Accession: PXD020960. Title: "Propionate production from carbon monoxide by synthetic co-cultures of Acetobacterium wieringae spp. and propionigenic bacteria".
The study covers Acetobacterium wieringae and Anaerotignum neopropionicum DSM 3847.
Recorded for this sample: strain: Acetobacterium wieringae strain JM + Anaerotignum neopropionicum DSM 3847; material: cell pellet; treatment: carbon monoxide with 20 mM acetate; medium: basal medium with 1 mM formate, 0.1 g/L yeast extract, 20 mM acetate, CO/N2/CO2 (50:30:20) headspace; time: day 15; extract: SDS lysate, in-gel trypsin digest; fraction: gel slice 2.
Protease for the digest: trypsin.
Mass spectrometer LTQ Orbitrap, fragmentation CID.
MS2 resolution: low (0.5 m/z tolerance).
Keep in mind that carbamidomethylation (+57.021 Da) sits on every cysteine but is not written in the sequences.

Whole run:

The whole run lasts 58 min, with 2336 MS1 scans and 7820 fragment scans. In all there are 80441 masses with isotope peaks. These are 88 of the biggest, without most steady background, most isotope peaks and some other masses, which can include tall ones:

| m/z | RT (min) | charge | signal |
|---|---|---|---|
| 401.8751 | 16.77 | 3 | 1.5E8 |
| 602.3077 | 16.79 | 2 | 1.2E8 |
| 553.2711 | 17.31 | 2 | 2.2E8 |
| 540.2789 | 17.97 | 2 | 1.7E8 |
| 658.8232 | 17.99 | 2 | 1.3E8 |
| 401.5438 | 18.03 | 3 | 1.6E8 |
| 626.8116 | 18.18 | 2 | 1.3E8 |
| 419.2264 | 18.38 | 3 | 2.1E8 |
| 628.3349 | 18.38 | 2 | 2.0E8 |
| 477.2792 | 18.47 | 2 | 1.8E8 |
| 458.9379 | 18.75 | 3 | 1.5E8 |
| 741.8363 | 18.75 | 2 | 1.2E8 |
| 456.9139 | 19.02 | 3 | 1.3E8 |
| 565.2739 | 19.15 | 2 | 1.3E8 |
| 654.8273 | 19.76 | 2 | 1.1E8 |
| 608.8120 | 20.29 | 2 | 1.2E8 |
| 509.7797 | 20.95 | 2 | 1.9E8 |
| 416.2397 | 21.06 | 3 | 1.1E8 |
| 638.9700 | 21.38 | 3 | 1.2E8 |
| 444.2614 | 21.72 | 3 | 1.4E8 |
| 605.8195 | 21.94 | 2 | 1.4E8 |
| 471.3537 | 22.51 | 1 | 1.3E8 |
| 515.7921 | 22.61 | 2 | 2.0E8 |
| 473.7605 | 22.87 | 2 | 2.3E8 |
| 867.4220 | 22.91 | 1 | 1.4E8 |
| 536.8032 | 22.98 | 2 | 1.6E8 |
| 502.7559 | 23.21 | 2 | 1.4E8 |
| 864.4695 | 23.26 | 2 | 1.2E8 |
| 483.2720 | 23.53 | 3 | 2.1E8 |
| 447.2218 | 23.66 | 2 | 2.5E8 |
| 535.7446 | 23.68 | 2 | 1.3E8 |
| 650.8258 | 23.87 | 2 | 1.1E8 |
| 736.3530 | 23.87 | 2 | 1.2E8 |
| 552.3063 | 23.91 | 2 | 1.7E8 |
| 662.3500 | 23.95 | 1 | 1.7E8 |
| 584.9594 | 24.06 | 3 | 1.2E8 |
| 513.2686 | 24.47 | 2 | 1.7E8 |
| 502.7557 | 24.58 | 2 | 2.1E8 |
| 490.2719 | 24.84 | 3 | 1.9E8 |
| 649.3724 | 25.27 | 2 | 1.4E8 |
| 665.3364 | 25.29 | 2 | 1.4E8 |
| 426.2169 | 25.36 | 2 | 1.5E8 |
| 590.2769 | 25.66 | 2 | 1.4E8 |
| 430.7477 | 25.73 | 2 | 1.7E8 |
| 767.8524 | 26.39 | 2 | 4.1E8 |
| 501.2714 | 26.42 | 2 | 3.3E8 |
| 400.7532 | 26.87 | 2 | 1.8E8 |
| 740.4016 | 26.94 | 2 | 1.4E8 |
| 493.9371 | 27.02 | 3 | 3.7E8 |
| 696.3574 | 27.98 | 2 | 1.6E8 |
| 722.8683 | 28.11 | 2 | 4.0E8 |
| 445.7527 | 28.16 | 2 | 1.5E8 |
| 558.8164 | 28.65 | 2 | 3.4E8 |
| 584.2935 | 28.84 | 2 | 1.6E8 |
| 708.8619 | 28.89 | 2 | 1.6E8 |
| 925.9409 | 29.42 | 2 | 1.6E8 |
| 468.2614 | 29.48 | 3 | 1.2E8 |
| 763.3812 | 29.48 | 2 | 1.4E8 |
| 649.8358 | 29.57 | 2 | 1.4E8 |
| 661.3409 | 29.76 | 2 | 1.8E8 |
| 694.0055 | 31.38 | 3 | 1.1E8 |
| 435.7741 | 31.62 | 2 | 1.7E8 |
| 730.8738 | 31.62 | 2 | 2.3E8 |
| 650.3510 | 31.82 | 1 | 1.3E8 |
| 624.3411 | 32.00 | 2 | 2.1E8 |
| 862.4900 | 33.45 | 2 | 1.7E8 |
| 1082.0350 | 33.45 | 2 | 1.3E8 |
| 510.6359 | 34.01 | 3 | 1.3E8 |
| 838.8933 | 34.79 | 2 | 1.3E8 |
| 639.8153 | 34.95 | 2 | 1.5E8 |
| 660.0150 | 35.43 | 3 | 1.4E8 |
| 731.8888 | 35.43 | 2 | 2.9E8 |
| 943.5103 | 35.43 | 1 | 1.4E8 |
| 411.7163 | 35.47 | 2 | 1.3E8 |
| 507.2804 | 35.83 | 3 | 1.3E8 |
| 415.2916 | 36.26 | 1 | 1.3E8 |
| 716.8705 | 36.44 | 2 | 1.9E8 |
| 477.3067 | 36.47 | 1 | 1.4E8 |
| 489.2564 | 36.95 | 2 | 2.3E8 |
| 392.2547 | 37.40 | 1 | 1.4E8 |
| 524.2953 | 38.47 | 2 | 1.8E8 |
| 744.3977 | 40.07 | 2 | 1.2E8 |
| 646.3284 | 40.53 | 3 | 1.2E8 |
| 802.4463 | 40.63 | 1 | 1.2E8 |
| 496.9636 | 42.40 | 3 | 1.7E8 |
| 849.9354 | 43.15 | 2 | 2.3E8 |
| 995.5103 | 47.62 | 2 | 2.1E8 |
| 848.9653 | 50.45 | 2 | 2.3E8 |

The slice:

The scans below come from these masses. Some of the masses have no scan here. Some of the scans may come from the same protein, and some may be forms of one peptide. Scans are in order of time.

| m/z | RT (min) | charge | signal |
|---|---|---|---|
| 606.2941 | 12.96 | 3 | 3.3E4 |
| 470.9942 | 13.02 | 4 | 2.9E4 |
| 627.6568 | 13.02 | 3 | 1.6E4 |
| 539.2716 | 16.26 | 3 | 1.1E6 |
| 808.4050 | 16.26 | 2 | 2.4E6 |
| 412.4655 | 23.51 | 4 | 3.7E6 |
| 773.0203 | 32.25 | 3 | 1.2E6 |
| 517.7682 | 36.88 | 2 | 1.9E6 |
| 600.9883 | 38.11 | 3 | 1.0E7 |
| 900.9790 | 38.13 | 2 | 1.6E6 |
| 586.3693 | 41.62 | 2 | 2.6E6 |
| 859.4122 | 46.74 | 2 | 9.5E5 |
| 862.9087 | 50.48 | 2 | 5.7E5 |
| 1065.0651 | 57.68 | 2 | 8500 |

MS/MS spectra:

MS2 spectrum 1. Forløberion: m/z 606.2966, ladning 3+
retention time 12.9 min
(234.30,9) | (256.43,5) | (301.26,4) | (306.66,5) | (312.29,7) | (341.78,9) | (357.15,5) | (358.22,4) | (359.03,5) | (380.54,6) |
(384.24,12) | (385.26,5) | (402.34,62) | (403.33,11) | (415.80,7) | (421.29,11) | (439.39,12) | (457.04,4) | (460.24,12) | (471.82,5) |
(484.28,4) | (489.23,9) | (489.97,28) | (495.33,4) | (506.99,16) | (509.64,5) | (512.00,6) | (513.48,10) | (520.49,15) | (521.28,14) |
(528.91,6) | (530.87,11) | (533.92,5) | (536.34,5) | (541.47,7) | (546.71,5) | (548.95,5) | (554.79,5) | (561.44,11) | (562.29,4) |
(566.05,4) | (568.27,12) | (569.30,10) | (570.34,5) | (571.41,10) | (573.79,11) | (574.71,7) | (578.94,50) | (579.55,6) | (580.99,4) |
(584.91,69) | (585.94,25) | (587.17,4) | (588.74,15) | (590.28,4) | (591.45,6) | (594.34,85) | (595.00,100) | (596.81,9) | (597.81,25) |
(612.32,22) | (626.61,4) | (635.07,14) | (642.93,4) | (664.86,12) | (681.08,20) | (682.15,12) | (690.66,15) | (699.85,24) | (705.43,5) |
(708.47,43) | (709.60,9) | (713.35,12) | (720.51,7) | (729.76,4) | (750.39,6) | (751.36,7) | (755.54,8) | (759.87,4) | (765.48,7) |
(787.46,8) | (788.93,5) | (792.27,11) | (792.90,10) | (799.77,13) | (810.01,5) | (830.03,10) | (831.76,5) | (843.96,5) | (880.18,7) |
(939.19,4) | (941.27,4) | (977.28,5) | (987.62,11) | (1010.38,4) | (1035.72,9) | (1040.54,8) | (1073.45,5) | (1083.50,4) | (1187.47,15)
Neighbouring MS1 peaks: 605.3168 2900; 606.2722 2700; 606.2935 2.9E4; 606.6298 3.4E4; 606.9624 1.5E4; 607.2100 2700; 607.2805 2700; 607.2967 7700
Peak labels:
  234.30 y2
  402.34 y4
  612.32 y6
  415.80 y8++
  489.23 y9++
  568.27 y11++
  681.08 y13++
  341.78 b6++
  987.62 b9
  708.47 b13++
  792.27 b15++
  384.24 y4-H2O
  536.34 b5-H2O
  1187.47 b11-H2O
  594.34 b11-H2O++ or y6-H2O
  403.33 y4 isotope
Best match: EGRNPQTGM[Oxidation]AM[Oxidation]PIPASK
Confidence: 0.99
Runners-up: none in contention

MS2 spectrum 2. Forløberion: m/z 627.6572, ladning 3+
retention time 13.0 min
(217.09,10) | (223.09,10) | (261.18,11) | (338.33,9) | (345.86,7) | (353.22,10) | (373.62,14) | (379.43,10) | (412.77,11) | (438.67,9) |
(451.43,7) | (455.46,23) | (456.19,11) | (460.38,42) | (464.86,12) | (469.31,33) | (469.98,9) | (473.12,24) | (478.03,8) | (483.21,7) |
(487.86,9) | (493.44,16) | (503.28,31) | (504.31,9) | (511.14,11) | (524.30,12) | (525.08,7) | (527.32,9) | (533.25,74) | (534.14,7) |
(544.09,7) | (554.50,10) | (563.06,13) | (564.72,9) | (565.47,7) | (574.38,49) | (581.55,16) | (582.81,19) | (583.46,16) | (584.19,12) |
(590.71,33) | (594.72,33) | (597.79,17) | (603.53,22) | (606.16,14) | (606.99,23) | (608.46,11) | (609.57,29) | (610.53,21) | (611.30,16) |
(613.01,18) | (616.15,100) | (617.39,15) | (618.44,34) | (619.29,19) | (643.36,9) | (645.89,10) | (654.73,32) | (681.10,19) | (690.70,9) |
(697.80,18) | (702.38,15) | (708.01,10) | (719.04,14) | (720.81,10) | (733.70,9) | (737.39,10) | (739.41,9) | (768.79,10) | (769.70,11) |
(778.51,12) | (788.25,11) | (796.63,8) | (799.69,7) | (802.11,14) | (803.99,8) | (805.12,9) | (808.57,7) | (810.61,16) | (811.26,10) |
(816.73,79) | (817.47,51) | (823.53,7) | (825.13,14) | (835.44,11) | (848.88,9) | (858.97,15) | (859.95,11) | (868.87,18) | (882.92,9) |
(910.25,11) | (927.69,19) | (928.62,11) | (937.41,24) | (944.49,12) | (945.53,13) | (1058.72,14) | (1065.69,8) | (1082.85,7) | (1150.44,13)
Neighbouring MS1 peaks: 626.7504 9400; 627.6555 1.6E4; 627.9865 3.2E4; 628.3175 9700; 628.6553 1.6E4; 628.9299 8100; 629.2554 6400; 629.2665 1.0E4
Peak labels:
  261.18 y2
  503.28 y4
  574.38 y5
  702.38 y7
  816.73 y8
  944.49 y9
  473.12 y9++
  808.57 y16++
  379.43 b3
  737.39 b7
  937.41 b9
  469.31 b9++
  1065.69 b10
  533.25 b10++
  590.71 b11++
  654.73 b13++
  811.26 b16++
  799.69 y16-H2O++
  460.38 b14+++ or b9-H2O++
  681.10 y13++ or b14-H2O++
  504.31 y4 isotope
Best match: HKIAATDSLQNGAANQNK
Confidence: 0.99
Runners-up: none in contention

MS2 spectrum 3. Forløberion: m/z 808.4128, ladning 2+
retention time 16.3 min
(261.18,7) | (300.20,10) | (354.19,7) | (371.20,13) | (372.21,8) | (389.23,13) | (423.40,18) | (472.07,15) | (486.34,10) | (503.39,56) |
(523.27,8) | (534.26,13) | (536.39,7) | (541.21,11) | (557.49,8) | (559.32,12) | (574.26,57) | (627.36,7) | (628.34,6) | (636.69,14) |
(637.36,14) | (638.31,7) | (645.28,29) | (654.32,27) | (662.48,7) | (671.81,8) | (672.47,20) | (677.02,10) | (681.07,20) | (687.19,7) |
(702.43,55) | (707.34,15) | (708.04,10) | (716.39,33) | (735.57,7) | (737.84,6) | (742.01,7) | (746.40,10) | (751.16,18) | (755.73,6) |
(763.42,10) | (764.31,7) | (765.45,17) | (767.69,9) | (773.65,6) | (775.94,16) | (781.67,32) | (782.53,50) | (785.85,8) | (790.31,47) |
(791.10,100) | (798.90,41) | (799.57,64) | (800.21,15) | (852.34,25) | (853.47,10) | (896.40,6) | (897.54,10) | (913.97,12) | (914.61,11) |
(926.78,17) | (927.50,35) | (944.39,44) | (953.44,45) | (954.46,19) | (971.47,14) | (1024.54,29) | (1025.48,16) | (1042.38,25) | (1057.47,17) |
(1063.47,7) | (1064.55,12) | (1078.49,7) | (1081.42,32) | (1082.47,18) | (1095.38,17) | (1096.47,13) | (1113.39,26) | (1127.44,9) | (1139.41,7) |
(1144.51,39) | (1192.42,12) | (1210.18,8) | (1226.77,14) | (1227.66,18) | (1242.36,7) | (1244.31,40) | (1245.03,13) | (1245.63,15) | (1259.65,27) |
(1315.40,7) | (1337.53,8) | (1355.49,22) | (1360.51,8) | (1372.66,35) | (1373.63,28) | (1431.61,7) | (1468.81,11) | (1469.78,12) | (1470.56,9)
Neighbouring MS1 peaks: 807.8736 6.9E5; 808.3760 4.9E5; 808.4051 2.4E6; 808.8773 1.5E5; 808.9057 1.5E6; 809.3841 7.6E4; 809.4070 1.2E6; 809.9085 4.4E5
Relative to scan 2, the neutral mass is about 265.14 Da lighter. Recurring here: that scan's y2, y4, y5, y7 and y9. Shifted by that mass: scan 2's b7 to 472.07 (b5 here), b9 to 672.47 (b7 here).
Peak labels:
  261.18 y2
  389.23 y3
  503.39 y4
  574.26 y5
  645.28 y6
  702.43 y7
  944.39 y9
  1057.47 y10
  1144.51 y11
  1259.65 y12
  1360.51 y13
  681.07 y13++
  1431.61 y14
  716.39 y14++
  472.07 b5
  559.32 b6
  672.47 b7
  914.61 b9
  971.47 b10
  1042.38 b11
  1113.39 b12
  1227.66 b13
  1355.49 b14
  1469.78 b15
  371.20 y3-H2O
  627.36 y6-H2O
  1127.44 y11-NH3
  541.21 b6-H2O
  654.32 b7-H2O
  896.40 b9-H2O
  953.44 b10-H2O
  1024.54 b11-H2O
  1095.38 b12-H2O
  1337.53 b14-H2O
  799.57 p-H2O++
  954.46 b10-H2O isotope
Best match: IAATDSLQNGAANQNK
Confidence: 0.90
Runners-up: none in contention

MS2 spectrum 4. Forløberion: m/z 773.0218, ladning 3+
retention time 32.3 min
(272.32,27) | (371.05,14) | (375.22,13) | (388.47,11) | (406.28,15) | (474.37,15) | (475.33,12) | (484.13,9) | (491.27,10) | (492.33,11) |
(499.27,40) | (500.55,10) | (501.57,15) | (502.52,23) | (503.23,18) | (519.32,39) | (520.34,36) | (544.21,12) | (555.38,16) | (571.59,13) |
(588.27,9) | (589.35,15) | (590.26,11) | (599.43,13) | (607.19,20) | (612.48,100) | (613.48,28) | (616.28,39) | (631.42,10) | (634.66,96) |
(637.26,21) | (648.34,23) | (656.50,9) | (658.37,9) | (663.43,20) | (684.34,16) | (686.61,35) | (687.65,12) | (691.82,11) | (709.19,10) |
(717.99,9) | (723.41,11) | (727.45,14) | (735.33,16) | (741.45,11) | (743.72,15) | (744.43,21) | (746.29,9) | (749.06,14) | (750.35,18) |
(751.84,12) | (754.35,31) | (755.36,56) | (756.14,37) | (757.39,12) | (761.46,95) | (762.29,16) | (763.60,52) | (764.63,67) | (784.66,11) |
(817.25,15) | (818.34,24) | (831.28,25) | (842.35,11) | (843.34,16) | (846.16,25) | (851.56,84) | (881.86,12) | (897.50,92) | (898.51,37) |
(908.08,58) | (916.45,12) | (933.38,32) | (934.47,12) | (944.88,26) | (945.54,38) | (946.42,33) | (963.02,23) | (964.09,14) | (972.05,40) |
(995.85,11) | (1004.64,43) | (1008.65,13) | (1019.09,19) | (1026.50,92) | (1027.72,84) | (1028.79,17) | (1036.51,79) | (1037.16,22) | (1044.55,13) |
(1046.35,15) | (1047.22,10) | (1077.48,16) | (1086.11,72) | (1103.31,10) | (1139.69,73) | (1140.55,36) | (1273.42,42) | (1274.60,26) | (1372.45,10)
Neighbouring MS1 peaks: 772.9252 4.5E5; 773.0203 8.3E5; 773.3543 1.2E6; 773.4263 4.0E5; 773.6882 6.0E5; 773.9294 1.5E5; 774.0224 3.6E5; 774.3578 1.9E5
Peak labels:
  555.38 y4
  684.34 y5
  831.28 y6
  945.54 y7
  1044.55 y8
  686.61 y11++
  750.35 y12++
  851.56 y14++
  908.08 y15++
  972.05 y16++
  1036.51 y17++
  375.22 b3
  503.23 b4
  616.28 b5
  818.34 b7
  1273.42 b11
  637.26 b11++
  881.86 b15++
  1004.64 b17++
  1086.11 b18++
Best match: NMEQISDKPTEVNFENMYK
Confidence: 0.99
Runners-up: none in contention

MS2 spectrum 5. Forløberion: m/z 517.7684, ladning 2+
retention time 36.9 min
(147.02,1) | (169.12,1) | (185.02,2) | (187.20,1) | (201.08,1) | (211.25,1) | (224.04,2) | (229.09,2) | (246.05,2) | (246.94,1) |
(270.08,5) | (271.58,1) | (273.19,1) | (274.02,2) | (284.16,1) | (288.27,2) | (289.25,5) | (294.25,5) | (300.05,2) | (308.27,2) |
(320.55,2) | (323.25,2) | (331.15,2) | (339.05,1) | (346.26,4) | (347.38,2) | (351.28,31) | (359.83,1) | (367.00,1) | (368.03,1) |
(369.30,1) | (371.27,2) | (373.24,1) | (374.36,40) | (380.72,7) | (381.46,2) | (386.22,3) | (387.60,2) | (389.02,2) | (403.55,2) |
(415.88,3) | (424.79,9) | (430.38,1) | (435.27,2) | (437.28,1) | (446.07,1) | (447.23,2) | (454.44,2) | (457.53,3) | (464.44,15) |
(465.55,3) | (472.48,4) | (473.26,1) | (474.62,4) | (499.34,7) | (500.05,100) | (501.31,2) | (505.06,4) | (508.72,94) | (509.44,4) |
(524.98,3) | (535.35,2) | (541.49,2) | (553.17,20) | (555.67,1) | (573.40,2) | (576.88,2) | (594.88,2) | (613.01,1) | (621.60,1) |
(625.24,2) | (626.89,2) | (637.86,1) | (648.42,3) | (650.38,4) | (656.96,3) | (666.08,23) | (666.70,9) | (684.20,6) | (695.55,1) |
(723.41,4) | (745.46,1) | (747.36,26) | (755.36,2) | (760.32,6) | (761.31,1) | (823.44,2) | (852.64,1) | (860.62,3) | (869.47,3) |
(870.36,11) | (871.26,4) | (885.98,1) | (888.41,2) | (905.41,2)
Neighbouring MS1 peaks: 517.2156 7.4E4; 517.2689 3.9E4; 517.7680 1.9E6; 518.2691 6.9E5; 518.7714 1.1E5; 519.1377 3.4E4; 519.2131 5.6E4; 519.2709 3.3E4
Peak labels:
  294.25 y2
  351.28 y3
  464.44 y4
  650.38 y5
  747.36 y6
  374.36 y6++
  424.79 y7++
  905.41 y8
  288.27 b3
  270.08 b3-H2O
  553.17 b5-H2O
  723.41 b7-H2O
  870.36 b8-H2O
  508.72 p-H2O++
  465.55 y4 isotope
  871.26 b8-H2O isotope
Best match: EGTPWLGFK
Confidence: 0.99
Runners-up: none in contention

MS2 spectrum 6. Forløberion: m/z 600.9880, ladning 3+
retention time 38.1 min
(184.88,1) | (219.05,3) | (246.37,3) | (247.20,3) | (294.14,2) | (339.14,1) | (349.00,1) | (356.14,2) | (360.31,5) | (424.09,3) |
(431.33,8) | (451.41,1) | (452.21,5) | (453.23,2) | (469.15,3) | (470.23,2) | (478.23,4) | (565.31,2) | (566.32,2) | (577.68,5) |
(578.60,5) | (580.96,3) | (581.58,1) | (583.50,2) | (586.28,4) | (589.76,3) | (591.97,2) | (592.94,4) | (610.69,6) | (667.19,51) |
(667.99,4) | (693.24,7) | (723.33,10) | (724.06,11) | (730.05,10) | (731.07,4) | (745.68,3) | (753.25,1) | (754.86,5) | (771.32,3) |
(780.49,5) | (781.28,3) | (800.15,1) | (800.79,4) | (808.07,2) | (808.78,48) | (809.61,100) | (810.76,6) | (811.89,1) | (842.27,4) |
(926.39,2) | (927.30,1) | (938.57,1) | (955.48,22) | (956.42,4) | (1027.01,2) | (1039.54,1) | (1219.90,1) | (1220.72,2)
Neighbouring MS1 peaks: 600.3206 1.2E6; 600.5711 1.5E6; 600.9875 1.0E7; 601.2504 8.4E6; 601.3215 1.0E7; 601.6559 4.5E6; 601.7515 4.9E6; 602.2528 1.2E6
Peak labels:
  294.14 y2
  667.19 y11++
  723.33 y12++
  780.49 y13++
  808.78 y14++
  469.15 b5
  452.21 b5-NH3
  431.33 b9-H2O++
  453.23 b5-NH3 isotope
Best match: ALGNIIPAEELDRDFK
Confidence: 0.90
Runners-up: none in contention

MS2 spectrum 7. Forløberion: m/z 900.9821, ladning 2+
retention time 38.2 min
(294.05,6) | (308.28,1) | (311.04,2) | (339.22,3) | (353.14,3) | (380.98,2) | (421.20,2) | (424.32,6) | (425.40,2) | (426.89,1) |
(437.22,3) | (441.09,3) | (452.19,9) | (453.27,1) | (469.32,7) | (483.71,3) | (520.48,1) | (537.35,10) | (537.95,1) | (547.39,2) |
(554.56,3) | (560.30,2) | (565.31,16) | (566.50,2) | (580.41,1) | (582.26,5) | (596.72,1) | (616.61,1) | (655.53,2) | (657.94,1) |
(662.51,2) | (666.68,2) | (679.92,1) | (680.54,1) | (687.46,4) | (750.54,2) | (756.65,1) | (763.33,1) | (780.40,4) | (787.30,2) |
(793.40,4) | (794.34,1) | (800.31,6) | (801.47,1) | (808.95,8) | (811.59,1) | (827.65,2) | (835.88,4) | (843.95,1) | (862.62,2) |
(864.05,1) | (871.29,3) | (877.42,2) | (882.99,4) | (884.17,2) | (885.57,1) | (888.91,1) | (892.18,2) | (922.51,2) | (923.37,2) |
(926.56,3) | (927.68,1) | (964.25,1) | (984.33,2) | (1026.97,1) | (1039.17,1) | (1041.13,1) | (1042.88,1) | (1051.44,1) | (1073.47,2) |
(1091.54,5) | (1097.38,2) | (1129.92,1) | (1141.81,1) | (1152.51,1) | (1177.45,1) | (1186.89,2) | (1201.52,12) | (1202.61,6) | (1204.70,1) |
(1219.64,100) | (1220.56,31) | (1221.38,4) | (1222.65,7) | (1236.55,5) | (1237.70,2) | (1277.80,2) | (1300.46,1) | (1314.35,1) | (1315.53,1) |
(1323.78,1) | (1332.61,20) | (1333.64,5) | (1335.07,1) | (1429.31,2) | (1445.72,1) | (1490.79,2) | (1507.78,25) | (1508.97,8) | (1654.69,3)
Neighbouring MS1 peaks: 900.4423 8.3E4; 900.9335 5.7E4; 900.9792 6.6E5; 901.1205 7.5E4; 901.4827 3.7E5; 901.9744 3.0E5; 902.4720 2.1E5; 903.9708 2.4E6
The same neutral mass as scan 6, at another charge and at about the same time. Recurring here: scan 6's b5, y2, y13++ and y14++.
Peak labels:
  294.05 y2
  793.40 y6
  922.51 y7
  1219.64 y10
  1332.61 y11
  780.40 y13++
  808.95 y14++
  469.32 b5
  582.26 b6
  1236.55 b12
  1507.78 b14
  1654.69 b15
  1201.52 y10-H2O
  339.22 b4-NH3
  452.19 b5-NH3
  862.62 b9-NH3
  565.31 y4 or b6-NH3
  453.27 b5-NH3 isotope
  794.34 y6 isotope
  1220.56 y10 isotope
  1237.70 b12 isotope
  1333.64 y11 isotope
  1508.97 b14 isotope
Best match: ALGNIIPAEELDRDFK
Confidence: 0.99
Runners-up: none in contention

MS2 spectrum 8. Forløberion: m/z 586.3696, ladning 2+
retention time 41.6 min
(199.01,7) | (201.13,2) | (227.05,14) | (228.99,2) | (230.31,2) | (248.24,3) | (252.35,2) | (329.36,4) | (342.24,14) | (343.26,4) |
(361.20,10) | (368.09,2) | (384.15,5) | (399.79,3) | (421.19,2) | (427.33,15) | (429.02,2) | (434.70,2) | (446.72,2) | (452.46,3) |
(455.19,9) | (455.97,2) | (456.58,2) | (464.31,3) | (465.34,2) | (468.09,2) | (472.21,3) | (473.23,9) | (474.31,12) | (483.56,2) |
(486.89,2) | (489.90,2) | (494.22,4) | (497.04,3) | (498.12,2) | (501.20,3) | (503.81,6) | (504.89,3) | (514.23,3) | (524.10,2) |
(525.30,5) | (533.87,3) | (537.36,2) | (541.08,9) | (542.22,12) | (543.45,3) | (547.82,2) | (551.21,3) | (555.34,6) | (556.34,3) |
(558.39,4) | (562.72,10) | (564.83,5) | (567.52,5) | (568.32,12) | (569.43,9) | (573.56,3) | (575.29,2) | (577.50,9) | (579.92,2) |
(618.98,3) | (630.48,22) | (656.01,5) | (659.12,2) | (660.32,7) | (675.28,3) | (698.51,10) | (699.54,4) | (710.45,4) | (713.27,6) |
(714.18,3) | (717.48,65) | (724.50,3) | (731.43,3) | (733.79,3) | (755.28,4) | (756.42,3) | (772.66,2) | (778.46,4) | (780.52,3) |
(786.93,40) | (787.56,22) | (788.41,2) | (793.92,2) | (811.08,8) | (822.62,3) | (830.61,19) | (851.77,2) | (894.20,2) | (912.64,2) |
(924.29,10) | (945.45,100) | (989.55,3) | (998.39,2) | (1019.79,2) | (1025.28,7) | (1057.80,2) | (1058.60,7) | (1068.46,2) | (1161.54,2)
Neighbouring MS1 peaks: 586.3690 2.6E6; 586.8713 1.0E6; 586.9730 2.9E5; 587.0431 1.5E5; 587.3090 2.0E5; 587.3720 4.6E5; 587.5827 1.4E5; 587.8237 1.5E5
Peak labels:
  248.24 y2
  361.20 y3
  474.31 y4
  630.48 y6
  717.48 y7
  830.61 y8
  945.45 y9
  473.23 y9++
  1058.60 y10
  227.05 b2
  342.24 b3
  455.19 b4
  542.22 b5
  698.51 b7
  924.29 b9
  555.34 y5-H2O
  427.33 a4
  577.50 p-H2O++
Best match: LLDISGVILTK
Confidence: 0.99
Runners-up: none in contention

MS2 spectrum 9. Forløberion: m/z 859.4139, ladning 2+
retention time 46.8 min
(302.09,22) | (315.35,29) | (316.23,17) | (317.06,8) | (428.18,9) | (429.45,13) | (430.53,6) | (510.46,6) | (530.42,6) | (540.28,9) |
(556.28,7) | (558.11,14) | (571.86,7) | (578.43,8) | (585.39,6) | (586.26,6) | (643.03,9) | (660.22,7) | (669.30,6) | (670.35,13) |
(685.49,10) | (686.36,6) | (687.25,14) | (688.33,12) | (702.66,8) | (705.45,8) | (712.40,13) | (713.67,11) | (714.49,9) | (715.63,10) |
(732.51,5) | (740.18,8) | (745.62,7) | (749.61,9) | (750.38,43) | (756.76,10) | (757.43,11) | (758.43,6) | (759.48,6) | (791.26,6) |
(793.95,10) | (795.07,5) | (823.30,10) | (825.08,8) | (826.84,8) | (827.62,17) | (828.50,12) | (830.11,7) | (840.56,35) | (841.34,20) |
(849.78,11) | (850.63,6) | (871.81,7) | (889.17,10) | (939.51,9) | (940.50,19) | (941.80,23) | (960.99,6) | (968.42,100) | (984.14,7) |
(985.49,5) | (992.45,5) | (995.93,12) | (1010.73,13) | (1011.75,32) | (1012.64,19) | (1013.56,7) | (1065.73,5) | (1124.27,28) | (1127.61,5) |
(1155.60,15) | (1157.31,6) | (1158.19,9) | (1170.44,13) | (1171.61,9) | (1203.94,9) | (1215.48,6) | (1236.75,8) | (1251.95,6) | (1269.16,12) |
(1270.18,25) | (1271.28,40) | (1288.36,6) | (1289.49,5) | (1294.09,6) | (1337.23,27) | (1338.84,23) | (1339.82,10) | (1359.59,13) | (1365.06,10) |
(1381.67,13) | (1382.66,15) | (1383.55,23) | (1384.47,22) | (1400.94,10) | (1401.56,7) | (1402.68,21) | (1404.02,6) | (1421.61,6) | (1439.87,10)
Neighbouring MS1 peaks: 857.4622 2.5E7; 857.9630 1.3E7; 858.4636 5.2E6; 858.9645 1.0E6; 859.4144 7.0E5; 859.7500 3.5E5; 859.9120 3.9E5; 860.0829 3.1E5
Peak labels:
  578.43 y5
  750.38 y7
  1421.61 y14
  968.42 b10
  1271.28 b13
  732.51 y7-H2O
  1215.48 y12-H2O
Best match: [Gln->pyro-Glu]-QQGGMGGNRVTAMGKSR
Confidence: 0.30
Runners-up: none in contention

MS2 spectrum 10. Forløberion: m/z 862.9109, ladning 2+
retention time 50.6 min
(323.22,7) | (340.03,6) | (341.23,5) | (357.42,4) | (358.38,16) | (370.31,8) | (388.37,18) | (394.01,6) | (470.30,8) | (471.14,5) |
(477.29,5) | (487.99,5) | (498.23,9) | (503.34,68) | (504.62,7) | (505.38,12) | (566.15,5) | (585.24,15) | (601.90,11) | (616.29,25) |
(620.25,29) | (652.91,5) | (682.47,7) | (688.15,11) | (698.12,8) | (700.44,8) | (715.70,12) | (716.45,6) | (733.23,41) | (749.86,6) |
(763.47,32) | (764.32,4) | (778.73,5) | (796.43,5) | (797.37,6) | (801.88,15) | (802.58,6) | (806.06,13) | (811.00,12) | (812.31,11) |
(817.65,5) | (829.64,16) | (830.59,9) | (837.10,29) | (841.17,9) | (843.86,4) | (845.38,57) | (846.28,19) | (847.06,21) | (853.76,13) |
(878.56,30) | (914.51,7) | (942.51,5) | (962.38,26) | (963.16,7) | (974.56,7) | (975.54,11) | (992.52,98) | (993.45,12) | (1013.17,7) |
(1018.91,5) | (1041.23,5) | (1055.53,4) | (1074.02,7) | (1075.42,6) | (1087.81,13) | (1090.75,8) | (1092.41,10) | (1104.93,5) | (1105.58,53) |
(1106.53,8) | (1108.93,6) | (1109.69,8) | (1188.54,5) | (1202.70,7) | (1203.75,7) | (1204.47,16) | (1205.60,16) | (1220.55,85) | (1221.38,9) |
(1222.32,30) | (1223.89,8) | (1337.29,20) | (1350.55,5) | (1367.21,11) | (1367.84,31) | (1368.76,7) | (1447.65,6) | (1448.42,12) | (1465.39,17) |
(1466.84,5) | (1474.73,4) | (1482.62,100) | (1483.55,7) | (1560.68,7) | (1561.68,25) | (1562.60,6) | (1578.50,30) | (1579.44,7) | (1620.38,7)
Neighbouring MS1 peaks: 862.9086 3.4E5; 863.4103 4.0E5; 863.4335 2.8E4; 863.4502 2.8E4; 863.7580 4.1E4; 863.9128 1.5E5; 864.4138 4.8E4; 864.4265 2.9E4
Peak labels:
  388.37 y3
  503.34 y4
  616.29 y5
  763.47 y6
  878.56 y7
  992.52 y8
  1105.58 y9
  1220.55 y10
  1367.84 y11
  1482.62 y12
  806.06 y13++
  505.38 b4
  620.25 b5
  733.23 b6
  962.38 b8
  1222.32 b10
  1578.50 b13
  370.31 y3-H2O
  974.56 y8-H2O
  975.54 y8-NH3
  1202.70 y10-H2O
  1350.55 y11-NH3
  340.03 b3-H2O
  716.45 b6-NH3
  1092.41 b9-NH3
  1204.47 b10-H2O
  1205.60 b10-NH3
  1447.65 b12-H2O
  1560.68 b13-H2O
  1561.68 b13-NH3
  477.29 a4
  853.76 p-H2O++
  764.32 y6 isotope
  993.45 y8 isotope
  1106.53 y9 isotope
  1221.38 y10 isotope
  1368.76 y11 isotope
  1483.55 y12 isotope
  1562.60 b13-NH3 isotope
  1579.44 b13 isotope
Best match: NQDFDLNDFLDQIK
Confidence: 0.99
Runners-up: none in contention

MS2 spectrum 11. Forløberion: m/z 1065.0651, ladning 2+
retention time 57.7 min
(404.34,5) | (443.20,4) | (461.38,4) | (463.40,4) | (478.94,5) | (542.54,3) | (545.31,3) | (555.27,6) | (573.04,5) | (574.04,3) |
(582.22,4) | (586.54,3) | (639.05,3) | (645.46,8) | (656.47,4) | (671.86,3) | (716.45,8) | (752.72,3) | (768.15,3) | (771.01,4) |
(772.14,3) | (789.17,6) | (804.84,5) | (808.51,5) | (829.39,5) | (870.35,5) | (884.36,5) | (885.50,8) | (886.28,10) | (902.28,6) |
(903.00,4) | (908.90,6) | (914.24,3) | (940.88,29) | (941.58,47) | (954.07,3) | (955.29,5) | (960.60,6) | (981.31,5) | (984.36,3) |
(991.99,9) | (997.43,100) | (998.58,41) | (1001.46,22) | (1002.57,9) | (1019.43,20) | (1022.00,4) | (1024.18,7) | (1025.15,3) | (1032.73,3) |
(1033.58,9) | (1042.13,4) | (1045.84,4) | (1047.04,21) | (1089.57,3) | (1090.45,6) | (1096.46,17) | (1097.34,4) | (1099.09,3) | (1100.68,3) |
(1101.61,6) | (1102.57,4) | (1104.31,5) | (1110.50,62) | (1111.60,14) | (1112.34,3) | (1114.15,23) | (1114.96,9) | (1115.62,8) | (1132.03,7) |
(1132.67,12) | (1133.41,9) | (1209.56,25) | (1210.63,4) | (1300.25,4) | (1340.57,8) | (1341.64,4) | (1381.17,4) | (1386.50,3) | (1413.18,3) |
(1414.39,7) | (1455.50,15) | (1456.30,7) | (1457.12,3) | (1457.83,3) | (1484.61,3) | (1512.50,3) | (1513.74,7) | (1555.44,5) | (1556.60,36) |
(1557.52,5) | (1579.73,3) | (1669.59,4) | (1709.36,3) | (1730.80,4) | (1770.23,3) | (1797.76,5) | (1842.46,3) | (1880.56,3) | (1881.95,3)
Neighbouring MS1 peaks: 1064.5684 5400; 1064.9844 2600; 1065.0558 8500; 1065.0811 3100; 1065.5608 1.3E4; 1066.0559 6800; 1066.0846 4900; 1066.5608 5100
Peak labels:
  645.46 y7
  716.45 y8
  829.39 y9
  997.43 y11
  1110.50 y12
  1209.56 y13
  1340.57 y14
  1455.50 y15
  1556.60 y16
  940.88 y19++
  573.04 b5
  789.17 b7
  1019.43 b9
  1132.67 b10
  1484.61 b14
  1797.76 b17
  555.27 b5-H2O
  902.28 b8-H2O
  1001.46 b9-H2O
  998.58 y11 isotope
  1002.57 b9-H2O isotope
  1111.60 y12 isotope
  1210.63 y13 isotope
  1341.64 y14 isotope
  1456.30 y15 isotope
  1557.52 y16 isotope
Best match: M[Oxidation]TPNITDMVIPAIAAIEGGAK
Confidence: 0.90
Runners-up: none in contention

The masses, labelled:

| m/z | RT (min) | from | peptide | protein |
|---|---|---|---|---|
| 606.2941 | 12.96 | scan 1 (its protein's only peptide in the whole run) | EGRNPQTGM[Oxidation]AM[Oxidation]PIPASK | hup (rests on one peptide) |
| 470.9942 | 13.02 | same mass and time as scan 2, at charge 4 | HKIAATDSLQNGAANQNK | Chemotaxis protein CheA (A0A136WC50) |
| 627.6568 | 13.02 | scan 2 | HKIAATDSLQNGAANQNK | Chemotaxis protein CheA (A0A136WC50) |
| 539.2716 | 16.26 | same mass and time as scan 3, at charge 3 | IAATDSLQNGAANQNK | Chemotaxis protein CheA (A0A136WC50) |
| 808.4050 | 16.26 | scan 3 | IAATDSLQNGAANQNK | Chemotaxis protein CheA (A0A136WC50) |
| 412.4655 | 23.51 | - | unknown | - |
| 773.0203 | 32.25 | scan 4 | NMEQISDKPTEVNFENMYK | preA |
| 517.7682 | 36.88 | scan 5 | EGTPWLGFK | preA |
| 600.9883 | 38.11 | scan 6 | ALGNIIPAEELDRDFK | preA |
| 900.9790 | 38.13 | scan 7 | ALGNIIPAEELDRDFK | preA |
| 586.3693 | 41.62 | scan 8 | LLDISGVILTK | ffh |
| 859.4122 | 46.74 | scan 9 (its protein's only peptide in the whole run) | [Gln->pyro-Glu]-QQGGMGGNRVTAMGKSR (only a guess) | ATP-dependent zinc metalloprotease FtsH (A0A1F2PEN4), if the peptide is right (rests on one peptide) |
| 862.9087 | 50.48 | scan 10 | NQDFDLNDFLDQIK | ffh |
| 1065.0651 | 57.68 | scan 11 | M[Oxidation]TPNITDMVIPAIAAIEGGAK | preA |

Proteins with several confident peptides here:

- Scans 2 and 3: 2 peptides of Chemotaxis protein CheA (cheA_1, A0A136WC50, Anaerotignum neopropionicum). These scans cover residues 268-285 of its 695 residues.
- Scans 4, 5, 6, 7 and 11: 4 peptides of Dihydroorotate dehydrogenase B (NAD(+)), catalytic subunit (preA, A0A136WDB8, Anaerotignum neopropionicum). These scans cover residues 68-95, 176-196 and 320-335 of its 417 residues.
- Scans 8 and 10: 2 peptides of Signal recognition particle protein (ffh, A0A5D0WXM7, Acetobacterium wieringae). These scans cover residues 240-250 and 326-339 of its 445 residues.